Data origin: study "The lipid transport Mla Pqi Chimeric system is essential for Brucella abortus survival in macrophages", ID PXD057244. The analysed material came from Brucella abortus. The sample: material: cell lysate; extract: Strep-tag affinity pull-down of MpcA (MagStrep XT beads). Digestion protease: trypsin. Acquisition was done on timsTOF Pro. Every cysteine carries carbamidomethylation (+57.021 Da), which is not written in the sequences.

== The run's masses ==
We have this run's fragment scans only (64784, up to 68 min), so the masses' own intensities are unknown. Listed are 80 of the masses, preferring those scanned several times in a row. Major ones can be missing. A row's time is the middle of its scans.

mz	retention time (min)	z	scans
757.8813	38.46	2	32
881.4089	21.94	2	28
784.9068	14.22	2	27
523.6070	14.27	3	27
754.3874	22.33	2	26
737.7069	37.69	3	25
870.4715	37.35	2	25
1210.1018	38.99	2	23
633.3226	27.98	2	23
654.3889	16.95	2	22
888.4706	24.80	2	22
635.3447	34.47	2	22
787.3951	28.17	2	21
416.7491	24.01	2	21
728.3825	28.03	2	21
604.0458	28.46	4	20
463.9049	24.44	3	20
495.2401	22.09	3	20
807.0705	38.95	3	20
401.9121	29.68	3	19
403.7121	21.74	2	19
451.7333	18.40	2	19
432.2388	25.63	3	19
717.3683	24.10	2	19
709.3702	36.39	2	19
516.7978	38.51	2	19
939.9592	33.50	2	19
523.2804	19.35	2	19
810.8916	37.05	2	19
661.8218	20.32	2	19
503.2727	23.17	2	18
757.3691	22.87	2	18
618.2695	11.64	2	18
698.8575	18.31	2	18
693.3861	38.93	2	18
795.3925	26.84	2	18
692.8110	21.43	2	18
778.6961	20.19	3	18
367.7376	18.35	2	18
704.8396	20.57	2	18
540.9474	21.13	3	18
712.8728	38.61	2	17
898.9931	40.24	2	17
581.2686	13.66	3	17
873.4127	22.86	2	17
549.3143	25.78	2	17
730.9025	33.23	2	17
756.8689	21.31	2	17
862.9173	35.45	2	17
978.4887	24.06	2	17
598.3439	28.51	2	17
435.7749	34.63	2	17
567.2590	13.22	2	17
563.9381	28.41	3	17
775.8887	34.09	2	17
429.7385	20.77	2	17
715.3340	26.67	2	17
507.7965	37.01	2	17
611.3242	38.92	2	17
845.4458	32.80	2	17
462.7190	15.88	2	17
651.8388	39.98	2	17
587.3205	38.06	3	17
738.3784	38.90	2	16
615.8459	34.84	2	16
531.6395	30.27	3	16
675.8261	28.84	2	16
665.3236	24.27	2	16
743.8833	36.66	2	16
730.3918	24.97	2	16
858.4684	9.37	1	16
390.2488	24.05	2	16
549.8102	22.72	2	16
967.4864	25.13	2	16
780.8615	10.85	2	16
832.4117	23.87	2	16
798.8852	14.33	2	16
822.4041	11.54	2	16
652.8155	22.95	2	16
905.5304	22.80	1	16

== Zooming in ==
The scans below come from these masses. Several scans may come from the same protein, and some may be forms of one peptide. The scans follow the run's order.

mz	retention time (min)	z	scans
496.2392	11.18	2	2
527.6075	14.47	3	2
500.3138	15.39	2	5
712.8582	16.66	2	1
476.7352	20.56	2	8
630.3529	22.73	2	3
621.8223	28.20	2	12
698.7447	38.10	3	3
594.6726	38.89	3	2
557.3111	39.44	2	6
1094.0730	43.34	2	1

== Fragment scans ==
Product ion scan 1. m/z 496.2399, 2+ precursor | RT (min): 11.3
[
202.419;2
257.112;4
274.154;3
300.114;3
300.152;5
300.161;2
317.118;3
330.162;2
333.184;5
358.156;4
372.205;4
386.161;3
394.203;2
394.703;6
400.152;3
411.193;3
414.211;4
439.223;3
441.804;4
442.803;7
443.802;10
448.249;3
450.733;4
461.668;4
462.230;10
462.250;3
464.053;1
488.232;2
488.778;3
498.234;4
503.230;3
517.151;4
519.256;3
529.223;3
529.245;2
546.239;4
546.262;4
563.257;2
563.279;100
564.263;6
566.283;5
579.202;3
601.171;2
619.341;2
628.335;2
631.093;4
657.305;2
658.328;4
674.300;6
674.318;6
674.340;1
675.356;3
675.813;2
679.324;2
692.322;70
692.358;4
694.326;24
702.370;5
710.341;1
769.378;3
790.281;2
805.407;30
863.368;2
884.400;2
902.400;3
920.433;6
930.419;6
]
Candidates, best first:
#1 ADLETESAR (very high, 99%)
Labelled peaks:
ion	m/z
b3	300.152
y3	333.184
y7-H2O^2	394.203
y4	462.230
y5	563.279
y6-H2O	674.318
y6	692.322
y7	805.407
y8	920.433

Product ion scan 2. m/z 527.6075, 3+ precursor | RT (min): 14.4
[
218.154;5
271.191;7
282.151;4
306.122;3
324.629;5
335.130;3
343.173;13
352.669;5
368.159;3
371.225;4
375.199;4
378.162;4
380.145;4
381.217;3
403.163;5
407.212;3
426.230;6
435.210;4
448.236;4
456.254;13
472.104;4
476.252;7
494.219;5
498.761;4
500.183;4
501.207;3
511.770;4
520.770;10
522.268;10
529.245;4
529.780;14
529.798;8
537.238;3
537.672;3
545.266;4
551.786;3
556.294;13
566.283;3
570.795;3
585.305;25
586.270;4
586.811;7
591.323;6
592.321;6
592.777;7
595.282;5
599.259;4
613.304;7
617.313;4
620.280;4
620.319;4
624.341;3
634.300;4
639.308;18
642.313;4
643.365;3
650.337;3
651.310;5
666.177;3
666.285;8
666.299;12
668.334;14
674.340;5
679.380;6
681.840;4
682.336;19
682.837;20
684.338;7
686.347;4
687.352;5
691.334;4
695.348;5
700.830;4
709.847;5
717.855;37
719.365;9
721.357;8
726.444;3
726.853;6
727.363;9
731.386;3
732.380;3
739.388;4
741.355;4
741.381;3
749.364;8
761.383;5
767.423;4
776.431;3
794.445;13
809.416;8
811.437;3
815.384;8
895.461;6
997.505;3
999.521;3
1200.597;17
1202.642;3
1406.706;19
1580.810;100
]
Candidates, best first:
#1 RADLETESARAYAK (very high, 99%)
Labelled peaks:
ion	m/z
y2	218.154
b3	343.173
y7-NH3^2	375.199
y3	381.217
y8^2	448.236
b4	456.254
y9^2	498.761
b5	585.305
y5-NH3	591.323
b6-H2O	668.334
y6	679.380
b12^2	682.336
b12^2 13C	682.837
b6	686.347
b13^2	717.855
b7	815.384
y8	895.461
b11	1200.597
y13-H2O	1406.706
prec	1580.810

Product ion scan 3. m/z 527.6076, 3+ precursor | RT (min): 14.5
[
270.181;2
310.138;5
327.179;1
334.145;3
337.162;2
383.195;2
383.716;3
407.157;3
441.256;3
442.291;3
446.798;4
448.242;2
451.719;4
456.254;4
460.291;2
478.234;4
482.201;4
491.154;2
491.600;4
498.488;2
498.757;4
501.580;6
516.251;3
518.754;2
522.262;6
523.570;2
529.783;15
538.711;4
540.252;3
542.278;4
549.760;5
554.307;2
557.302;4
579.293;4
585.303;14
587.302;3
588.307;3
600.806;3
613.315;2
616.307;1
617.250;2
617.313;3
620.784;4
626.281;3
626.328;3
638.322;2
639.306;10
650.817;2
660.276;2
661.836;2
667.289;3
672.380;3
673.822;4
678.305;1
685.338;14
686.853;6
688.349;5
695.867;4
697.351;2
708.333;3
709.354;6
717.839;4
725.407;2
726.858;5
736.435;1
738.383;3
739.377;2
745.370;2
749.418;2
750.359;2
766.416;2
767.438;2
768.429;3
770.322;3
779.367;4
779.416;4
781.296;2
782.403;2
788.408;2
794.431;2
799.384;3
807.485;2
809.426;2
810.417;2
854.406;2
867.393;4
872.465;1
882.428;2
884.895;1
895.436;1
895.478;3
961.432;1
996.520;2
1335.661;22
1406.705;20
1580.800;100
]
Same precursor as scan 2 and at about the same time. Recurring here: that scan's b4, b5, b13^2, y8, y8^2 and y9^2.
Candidates, best first:
#1 RADLETESARAYAK (very high, 99%)
Labelled peaks:
ion	m/z
y7^2	383.716
y8^2	448.242
b8^2	451.719
b4	456.254
b9-H2O^2	478.234
y9^2	498.757
b5	585.303
b11^2	600.806
b12-NH3^2	673.822
b13-NH3^2	709.354
b13^2	717.839
y7	766.416
y8	895.478
y9	996.520
y12-H2O	1335.661
y13-H2O	1406.705

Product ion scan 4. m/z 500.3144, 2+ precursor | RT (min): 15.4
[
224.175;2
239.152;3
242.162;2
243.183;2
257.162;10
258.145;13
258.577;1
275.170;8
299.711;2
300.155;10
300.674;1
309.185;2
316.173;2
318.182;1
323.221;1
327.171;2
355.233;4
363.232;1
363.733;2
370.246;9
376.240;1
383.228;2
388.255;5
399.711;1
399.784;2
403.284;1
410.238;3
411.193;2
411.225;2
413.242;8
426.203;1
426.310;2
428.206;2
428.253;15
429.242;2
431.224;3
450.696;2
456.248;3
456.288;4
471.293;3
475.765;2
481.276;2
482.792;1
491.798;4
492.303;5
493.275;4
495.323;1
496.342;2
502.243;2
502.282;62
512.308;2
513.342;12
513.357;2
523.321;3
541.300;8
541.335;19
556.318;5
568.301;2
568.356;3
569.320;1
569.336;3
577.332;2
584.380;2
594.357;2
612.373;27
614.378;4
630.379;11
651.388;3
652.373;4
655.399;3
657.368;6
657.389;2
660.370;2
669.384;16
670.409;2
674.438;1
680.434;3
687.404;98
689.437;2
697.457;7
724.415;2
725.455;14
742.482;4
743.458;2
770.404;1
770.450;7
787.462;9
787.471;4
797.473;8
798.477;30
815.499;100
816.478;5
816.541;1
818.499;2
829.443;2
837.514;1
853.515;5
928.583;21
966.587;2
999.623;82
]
Candidates, best first:
#1 ALKGELIQK (very high, 99%)
Labelled peaks:
ion	m/z
y2-H2O	257.162
y2-NH3	258.145
y2	275.170
internal GEL	300.155
internal LIQ	355.233
b7^2	363.232
b4	370.246
y3	388.255
internal GELI	413.242
internal LKGE	428.253
b5-H2O	481.276
prec-NH3^2	491.798
prec-NH3^2 13C	492.303
a6	584.380
b6-H2O	594.357
b6	612.373
y5	630.379
y6	687.404
a7	697.457
b7	725.455
y7-NH3	798.477
y7	815.499
b8	853.515
y8	928.583
prec	999.623

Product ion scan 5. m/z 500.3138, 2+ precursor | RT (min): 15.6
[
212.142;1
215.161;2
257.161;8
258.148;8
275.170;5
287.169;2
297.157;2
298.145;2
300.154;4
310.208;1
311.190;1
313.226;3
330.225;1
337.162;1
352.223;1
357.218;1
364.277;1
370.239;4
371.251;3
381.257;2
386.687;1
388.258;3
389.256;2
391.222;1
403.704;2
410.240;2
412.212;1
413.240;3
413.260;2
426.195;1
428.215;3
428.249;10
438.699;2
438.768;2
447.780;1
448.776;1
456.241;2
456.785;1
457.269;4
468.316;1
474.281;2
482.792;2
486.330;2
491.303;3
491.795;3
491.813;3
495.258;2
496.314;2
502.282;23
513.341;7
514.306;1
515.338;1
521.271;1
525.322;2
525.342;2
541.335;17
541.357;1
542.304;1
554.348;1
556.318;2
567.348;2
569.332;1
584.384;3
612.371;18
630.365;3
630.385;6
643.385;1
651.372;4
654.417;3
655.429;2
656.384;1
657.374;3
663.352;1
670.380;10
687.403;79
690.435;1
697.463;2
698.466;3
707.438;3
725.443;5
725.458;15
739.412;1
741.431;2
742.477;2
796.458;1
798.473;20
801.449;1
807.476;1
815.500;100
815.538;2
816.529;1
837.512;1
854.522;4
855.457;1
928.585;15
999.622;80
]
The same precursor as scan 4 and at about the same time. Recurring here: that scan's b6, b7, y2, y3, y5, y6, y7 and y8.
Candidates, best first:
#1 ALKGELIQK (very high, 99%)
Labelled peaks:
ion	m/z
y2-H2O	257.161
y2-NH3	258.148
y2	275.170
internal GEL	300.154
b3	313.226
b4	370.239
y3	388.258
internal GELI	413.240
internal LKGE	428.249
prec-H2O^2	491.303
prec-NH3^2	491.795
b6	612.371
y5	630.385
y6-NH3	670.380
y6	687.403
a7	697.463
b7-H2O	707.438
b7	725.458
y7-NH3	798.473
y7	815.500
y8	928.585
prec	999.622

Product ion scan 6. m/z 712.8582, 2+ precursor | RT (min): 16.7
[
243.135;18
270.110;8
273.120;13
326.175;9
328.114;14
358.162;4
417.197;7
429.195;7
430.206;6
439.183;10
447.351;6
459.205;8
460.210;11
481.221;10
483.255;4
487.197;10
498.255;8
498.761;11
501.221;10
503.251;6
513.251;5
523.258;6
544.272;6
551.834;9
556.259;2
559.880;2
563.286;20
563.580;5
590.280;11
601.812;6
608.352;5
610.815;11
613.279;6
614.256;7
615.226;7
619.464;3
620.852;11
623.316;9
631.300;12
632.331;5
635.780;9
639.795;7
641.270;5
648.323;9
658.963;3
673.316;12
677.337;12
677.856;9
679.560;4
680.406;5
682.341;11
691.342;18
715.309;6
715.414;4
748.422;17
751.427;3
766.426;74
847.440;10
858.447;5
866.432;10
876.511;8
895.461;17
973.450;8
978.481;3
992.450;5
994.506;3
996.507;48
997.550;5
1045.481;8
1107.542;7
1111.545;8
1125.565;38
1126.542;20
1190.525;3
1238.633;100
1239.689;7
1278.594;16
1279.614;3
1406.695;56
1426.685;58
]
Against scan 2, the neutral mass is about 156.10 Da lighter. The peaks in common include that scan's y8 and y9^2. Moved by the same mass, divided by the ion's charge: scan 2's b5 to 429.195 (b4 here), b13^2 to 639.795 (b12^2 here).
Candidates, best first:
#1 ADLETESARAYAK (very high, 99%)
Labelled peaks:
ion	m/z
internal LE	243.135
internal DLE	358.162
b4	429.195
internal DLET	459.205
y9^2	498.761
y10^2	563.286
y5	608.352
y11-H2O^2	610.815
b12-NH3^2	631.300
b12^2	639.795
b6-H2O	641.270
y12^2	677.337
y7-H2O	748.422
y7	766.426
y8	895.461
b9	973.450
y9-H2O	978.481
y9	996.507
y10-H2O	1107.542
y10	1125.565
b11-NH3	1190.525
y11	1238.633
b12	1278.594

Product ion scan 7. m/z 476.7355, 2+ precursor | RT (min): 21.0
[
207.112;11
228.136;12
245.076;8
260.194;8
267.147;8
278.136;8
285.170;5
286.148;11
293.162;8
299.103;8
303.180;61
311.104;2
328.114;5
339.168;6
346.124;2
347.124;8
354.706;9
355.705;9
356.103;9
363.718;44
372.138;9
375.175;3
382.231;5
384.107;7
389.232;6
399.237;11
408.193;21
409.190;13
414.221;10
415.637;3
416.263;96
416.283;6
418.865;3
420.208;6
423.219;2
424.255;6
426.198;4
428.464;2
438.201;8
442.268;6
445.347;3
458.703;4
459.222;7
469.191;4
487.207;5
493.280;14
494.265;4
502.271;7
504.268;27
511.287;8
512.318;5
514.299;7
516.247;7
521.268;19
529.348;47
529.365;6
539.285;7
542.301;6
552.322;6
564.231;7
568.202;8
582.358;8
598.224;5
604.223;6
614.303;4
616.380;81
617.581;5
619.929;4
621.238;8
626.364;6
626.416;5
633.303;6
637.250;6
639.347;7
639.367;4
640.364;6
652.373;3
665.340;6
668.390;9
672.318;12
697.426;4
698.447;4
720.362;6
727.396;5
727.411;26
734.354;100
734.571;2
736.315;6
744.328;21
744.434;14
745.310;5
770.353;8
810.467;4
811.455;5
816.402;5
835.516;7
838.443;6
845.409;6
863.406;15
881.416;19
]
Candidates, best first:
#1 AFTEDELK (very high, 99%)
Labelled peaks:
ion	m/z
y2	260.194
y3	389.232
y4	504.268
b5	564.231
y5	633.303
y6	734.354
y7-H2O	863.406
y7	881.416

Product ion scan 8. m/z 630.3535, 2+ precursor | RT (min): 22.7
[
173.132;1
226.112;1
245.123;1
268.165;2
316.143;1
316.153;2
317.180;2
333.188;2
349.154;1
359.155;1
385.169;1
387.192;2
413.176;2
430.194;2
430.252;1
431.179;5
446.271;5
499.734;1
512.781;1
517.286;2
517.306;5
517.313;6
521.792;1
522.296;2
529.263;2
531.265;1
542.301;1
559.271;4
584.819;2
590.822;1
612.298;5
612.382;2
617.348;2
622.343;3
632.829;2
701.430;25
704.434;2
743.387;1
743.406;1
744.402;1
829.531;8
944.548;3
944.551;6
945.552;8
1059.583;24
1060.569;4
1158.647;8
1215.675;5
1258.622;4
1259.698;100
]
Candidates, best first:
#1 TVDDKALALASR (very high, 99%)
Labelled peaks:
ion	m/z
y2-NH3	245.123
b3	316.153
y3	333.188
internal DDK	359.155
internal DDKA	430.194
b4	431.179
y4	446.271
y5	517.306
b5	559.271
b6-H2O	612.298
y6-H2O	612.382
y7	701.430
b7	743.387
y8	829.531
y9	944.551
y10	1059.583
y11	1158.647
prec	1259.698

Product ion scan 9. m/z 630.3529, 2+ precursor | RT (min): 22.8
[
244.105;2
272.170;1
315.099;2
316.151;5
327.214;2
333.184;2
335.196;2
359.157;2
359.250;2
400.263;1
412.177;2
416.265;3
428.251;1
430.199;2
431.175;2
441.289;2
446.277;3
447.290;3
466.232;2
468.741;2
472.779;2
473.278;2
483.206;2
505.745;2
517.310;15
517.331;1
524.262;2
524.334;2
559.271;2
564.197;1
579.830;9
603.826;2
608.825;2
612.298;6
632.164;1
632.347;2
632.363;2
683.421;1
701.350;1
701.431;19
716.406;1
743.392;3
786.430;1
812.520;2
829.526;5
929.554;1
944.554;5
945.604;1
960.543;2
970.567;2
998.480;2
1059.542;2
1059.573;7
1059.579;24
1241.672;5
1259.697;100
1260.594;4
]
Same precursor as scan 8 and at about the same time. Recurring here: scan 8's b7, y3, y4, y5, y7, y8, y9 and y10.
Candidates, best first:
#1 TVDDKALALASR (very high, 99%)
Labelled peaks:
ion	m/z
b3	316.151
y3	333.184
internal DDK	359.157
internal DKAL	428.251
b4	431.175
y4	446.277
y9^2	472.779
y5	517.310
b5	559.271
y11^2	579.830
b6-H2O	612.298
y7-H2O	683.421
y7	701.431
b7	743.392
y8	829.526
y9	944.554
y10	1059.579
prec	1259.697

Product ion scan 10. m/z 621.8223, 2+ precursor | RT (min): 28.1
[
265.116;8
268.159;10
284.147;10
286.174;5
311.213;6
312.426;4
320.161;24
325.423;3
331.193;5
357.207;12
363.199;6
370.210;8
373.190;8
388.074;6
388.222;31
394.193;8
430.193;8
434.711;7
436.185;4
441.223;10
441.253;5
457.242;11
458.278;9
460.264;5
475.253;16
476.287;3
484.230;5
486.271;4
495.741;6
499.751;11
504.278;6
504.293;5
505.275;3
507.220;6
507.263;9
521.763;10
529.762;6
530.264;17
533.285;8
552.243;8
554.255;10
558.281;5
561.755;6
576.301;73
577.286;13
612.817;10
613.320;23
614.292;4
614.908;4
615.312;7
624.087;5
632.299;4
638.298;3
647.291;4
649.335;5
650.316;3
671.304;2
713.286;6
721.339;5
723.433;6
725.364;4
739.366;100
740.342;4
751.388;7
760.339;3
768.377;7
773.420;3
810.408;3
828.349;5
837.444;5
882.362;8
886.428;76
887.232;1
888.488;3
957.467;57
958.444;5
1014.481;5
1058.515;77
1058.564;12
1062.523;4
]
Candidates, best first:
#1 AITAFYTSPSGK (very high, 99%)
Labelled peaks:
ion	m/z
internal YT	265.116
b3	286.174
internal TAF	320.161
b4	357.207
y4-H2O	370.210
y4	388.222
y8-H2O^2	434.711
y5-H2O	457.242
y5	475.253
a5	476.287
b5-H2O	486.271
b5	504.278
y10^2	529.762
y6-H2O	558.281
y6	576.301
prec-H2O^2	612.817
prec-NH3^2	613.320
b6-H2O	649.335
y7-H2O	721.339
y7	739.366
y8	886.428
y9	957.467
y10	1058.515

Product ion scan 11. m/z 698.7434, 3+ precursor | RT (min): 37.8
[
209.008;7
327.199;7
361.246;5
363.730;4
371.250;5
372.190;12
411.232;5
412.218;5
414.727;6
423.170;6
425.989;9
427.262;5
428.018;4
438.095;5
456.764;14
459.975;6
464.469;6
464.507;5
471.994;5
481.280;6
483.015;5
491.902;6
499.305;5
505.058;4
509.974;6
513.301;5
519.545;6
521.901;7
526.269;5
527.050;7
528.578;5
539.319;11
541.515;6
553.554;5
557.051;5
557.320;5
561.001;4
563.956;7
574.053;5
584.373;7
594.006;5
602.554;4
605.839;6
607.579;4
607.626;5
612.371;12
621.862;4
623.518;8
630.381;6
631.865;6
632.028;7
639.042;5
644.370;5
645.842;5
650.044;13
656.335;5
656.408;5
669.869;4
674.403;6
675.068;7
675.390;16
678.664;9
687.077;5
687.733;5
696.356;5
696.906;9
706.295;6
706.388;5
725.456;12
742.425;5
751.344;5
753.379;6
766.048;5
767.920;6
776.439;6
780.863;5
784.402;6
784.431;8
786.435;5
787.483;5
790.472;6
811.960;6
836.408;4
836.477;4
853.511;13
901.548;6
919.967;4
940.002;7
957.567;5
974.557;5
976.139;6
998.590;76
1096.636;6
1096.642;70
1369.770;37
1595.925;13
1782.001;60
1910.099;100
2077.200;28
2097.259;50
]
Compared with scan 4, the neutral mass is about 1094.59 Da heavier. Shared peaks include that scan's b6, b7 and b8. Moved by the same mass: scan 4's y2 to 1369.770 (y12 here), y6 to 1782.001 (y16 here), y7 to 1910.099 (y17 here).
Candidates, best first:
#1 ALKGELIQKDPNLEALITK (very high, 99%)
Labelled peaks:
ion	m/z
y3	361.246
internal QKD	372.190
b8^2	427.262
b5-H2O	481.280
y10^2	557.320
a6	584.373
b6	612.371
y6	674.403
y18^3	675.068
b7	725.456
y7	787.483
b8-NH3	836.477
b8	853.511
y8	901.548
b18^2	974.557
y9	998.590
b10	1096.636
y12	1369.770
y14	1595.925
y16	1782.001
y17	1910.099

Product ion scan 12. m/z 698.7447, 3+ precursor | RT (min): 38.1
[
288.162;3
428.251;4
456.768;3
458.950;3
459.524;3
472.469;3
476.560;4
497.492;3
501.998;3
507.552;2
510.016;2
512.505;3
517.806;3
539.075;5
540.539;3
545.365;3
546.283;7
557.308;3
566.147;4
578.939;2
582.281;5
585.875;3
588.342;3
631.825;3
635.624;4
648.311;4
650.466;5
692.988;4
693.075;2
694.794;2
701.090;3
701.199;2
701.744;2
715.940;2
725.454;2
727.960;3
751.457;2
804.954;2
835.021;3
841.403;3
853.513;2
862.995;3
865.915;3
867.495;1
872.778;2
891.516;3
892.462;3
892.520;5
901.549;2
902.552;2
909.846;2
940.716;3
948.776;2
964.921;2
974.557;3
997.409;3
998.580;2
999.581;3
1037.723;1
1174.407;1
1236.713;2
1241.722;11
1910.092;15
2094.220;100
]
Same precursor as scan 11 and at about the same time. The peaks in common include that scan's b7, b8, b18^2, y8, y9, y10^2 and y17.
Candidates, best first:
#1 ALKGELIQKDPNLEALITK (very high, 99%)
Labelled peaks:
ion	m/z
y5	545.365
y10^2	557.308
b11-H2O^2	588.342
prec-NH3^3	693.075
b7	725.454
b8	853.513
y15^2	862.995
b16^2	867.495
y16^2	891.516
y8	901.549
b18^2	974.557
y9	998.580
y9 13C	999.581
y11	1241.722
y17	1910.092
prec	2094.220

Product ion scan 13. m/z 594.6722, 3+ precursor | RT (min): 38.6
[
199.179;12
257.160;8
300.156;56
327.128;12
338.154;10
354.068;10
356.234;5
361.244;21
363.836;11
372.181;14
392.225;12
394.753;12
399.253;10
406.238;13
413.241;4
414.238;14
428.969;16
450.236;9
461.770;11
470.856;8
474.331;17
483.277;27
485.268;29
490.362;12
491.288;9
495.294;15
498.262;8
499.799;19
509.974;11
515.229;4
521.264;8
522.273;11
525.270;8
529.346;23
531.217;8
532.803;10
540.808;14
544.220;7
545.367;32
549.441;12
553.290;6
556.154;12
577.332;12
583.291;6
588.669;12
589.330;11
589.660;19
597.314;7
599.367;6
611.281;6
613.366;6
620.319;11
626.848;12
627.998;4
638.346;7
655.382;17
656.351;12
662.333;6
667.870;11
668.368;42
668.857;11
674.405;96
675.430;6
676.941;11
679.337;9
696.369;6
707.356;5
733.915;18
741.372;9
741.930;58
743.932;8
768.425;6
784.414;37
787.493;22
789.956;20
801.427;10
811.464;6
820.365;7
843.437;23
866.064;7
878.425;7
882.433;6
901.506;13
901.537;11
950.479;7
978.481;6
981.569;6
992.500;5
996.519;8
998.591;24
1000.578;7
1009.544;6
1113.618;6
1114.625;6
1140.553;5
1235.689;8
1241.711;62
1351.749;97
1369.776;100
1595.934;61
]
Compared with scan 11, this peptide measures about 312.21 Da lighter. The peaks in common include scan 11's y3, y6, y7, y8, y9, y12 and y14. Shifted by that mass: that scan's b6 to 300.156 (b3 here), b7 to 413.241 (b4 here), b10 to 784.414 (b7 here).
Candidates, best first:
#1 GELIQKDPNLEALITK (very high, 99%)
Labelled peaks:
ion	m/z
internal QK	257.160
b3	300.156
internal DPN	327.128
y3	361.244
b4	413.241
y4	474.331
y9-NH3^2	491.288
b9^2	498.262
y9^2	499.799
internal PNLEA	525.270
y5	545.367
prec-H2O^3	588.669
y6	674.405
y13^2	741.930
b7	784.414
y7	787.493
y14-NH3^2	789.956
y8	901.537
b9-NH3	978.481
y9-NH3	981.569
y9	998.591
y10	1113.618
y10 13C	1114.625
y11	1241.711
y12-H2O	1351.749
y12	1369.776
y14	1595.934

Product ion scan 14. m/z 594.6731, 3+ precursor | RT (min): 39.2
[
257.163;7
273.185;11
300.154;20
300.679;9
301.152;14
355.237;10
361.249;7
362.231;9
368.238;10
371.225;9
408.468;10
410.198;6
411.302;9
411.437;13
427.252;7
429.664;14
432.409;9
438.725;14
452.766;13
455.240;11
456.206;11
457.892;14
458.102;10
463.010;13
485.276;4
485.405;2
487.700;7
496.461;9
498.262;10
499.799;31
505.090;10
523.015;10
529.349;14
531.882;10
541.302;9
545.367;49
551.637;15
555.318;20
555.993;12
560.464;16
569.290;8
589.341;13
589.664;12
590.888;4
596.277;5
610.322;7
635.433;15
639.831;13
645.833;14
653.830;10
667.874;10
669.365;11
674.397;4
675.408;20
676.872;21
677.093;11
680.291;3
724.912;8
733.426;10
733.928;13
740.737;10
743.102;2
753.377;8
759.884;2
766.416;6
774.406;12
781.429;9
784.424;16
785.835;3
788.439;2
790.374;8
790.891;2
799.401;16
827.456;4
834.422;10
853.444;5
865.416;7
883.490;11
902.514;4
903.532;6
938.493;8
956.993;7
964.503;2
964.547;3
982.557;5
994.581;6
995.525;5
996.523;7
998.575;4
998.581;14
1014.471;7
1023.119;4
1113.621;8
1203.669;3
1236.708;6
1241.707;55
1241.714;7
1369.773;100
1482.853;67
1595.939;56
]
The same precursor as scan 13. The peaks in common include scan 13's y5, y6, y9, y9^2, y10, y11, y12 and y14.
Candidates, best first:
#1 GELIQKDPNLEALITK (very high, 99%)
Labelled peaks:
ion	m/z
internal QK	257.163
y5^2	273.185
b3	300.154
internal LIQ	355.237
y3	361.249
internal IQKD	485.276
b9^2	498.262
y9^2	499.799
b5	541.302
y5	545.367
b11-H2O^2	610.322
b12-H2O^2	645.833
y6	674.397
y12-NH3^2	676.872
y13-NH3^2	733.426
y13-NH3^2 13C	733.928
b7-H2O	766.416
b7	784.424
b9	995.525
b9 13C	996.523
y9	998.581
y10	1113.621
y11	1241.707
y12	1369.773
y13	1482.853
y14	1595.939

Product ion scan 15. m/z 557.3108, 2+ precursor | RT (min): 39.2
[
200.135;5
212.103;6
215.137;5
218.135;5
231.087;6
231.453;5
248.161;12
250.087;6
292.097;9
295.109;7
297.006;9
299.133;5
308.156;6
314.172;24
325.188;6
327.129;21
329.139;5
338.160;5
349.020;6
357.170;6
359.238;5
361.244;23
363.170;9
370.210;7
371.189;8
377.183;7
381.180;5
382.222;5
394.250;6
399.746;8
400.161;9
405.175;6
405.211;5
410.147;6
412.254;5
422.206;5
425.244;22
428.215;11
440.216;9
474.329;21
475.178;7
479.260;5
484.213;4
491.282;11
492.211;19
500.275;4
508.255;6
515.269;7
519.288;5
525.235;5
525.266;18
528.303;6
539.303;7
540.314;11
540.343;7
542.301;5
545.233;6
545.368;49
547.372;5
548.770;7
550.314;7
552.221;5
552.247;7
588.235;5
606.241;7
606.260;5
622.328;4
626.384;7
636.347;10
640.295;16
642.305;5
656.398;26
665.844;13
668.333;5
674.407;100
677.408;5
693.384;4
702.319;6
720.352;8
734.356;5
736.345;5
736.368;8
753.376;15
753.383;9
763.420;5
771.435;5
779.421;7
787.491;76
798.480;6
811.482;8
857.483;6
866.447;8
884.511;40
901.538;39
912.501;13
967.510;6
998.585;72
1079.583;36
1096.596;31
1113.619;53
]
Compared with scan 13, the neutral mass is about 668.39 Da lighter. Recurring here: that scan's y3, y4, y5, y6, y7, y8 and y9.
Candidates, best first:
#1 DPNLEALITK (very high, 99%)
Labelled peaks:
ion	m/z
internal PN	212.103
internal IT	215.137
y2	248.161
a3	299.133
internal LEA	314.172
internal PNL	325.188
b3	327.129
y3	361.244
y7^2	394.250
b4-H2O	422.206
internal NLEA	428.215
b4	440.216
y4	474.329
y9-NH3^2	491.282
internal PNLEA	525.266
y5	545.368
b6	640.295
y6-H2O	656.398
y6	674.407
b7-NH3	736.345
b7	753.376
y7	787.491
y8-NH3	884.511
y8	901.538
b9	967.510
y9	998.585
prec	1113.619

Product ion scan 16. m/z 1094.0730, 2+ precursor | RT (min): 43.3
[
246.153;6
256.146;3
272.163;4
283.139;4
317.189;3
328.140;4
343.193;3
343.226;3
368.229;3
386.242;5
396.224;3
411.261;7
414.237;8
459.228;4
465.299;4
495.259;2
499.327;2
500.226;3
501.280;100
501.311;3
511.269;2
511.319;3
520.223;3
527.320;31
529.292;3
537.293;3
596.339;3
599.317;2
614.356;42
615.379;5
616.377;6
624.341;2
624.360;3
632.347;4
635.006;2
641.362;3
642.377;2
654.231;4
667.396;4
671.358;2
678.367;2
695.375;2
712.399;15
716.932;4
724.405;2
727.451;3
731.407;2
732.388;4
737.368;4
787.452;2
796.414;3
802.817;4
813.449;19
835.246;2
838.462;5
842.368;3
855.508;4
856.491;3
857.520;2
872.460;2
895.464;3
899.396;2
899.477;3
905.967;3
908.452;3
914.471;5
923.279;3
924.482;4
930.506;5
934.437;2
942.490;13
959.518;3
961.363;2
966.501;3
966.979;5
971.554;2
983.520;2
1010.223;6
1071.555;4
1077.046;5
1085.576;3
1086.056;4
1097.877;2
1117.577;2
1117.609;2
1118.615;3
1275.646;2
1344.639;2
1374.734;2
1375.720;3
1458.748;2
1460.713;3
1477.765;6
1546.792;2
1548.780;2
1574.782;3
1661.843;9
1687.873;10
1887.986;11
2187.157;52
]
Candidates, best first:
#1 AAISAINATEQFDQILPSAAR (very high, 99%)
Labelled peaks:
ion	m/z
y2	246.153
internal AIS	272.163
y3	317.189
b4	343.193
a5	386.242
b5-H2O	396.224
internal ILPS	411.261
b5	414.237
a6	499.327
y5	501.280
b6	527.320
y6	614.356
b7-NH3	624.341
b7	641.362
b8-NH3	695.375
b8	712.399
y7	727.451
b9-NH3	796.414
b9	813.449
y8	855.508
y17-NH3^2	914.471
b10-H2O	924.482
b10	942.490
y18^2	966.501
prec-NH3^2	1085.576
y10	1117.609
y13-NH3	1458.748
b14	1460.713
y14	1546.792
prec	2187.157

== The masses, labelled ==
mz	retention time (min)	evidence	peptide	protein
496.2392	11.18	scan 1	ADLETESAR	DUF2059 domain-containing protein (Q57DB8)
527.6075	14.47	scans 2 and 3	RADLETESARAYAK	DUF2059 domain-containing protein (Q57DB8)
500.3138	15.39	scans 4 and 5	ALKGELIQK	DUF2059 domain-containing protein (Q57DB8)
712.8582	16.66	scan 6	ADLETESARAYAK	DUF2059 domain-containing protein (Q57DB8)
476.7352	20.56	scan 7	AFTEDELK	DUF2059 domain-containing protein (Q57DB8)
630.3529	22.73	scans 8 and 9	TVDDKALALASR	DUF2059 domain-containing protein (Q57DB8)
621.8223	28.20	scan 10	AITAFYTSPSGK	DUF2059 domain-containing protein (Q57DB8)
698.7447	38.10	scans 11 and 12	ALKGELIQKDPNLEALITK	DUF2059 domain-containing protein (Q57DB8)
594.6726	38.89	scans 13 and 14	GELIQKDPNLEALITK	DUF2059 domain-containing protein (Q57DB8)
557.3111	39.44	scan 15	DPNLEALITK	DUF2059 domain-containing protein (Q57DB8)
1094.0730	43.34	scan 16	AAISAINATEQFDQILPSAAR	DUF2059 domain-containing protein (Q57DB8)

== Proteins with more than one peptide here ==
- Scans 1, 2, 3, 4, 5, 6, 7, 8, 9, 10, 11, 12, 13, 14, 15 and 16: 11 peptides of DUF2059 domain-containing protein (BruAb1_1016, Q57DB8). These scans cover residues 41-126 of its 178 residues.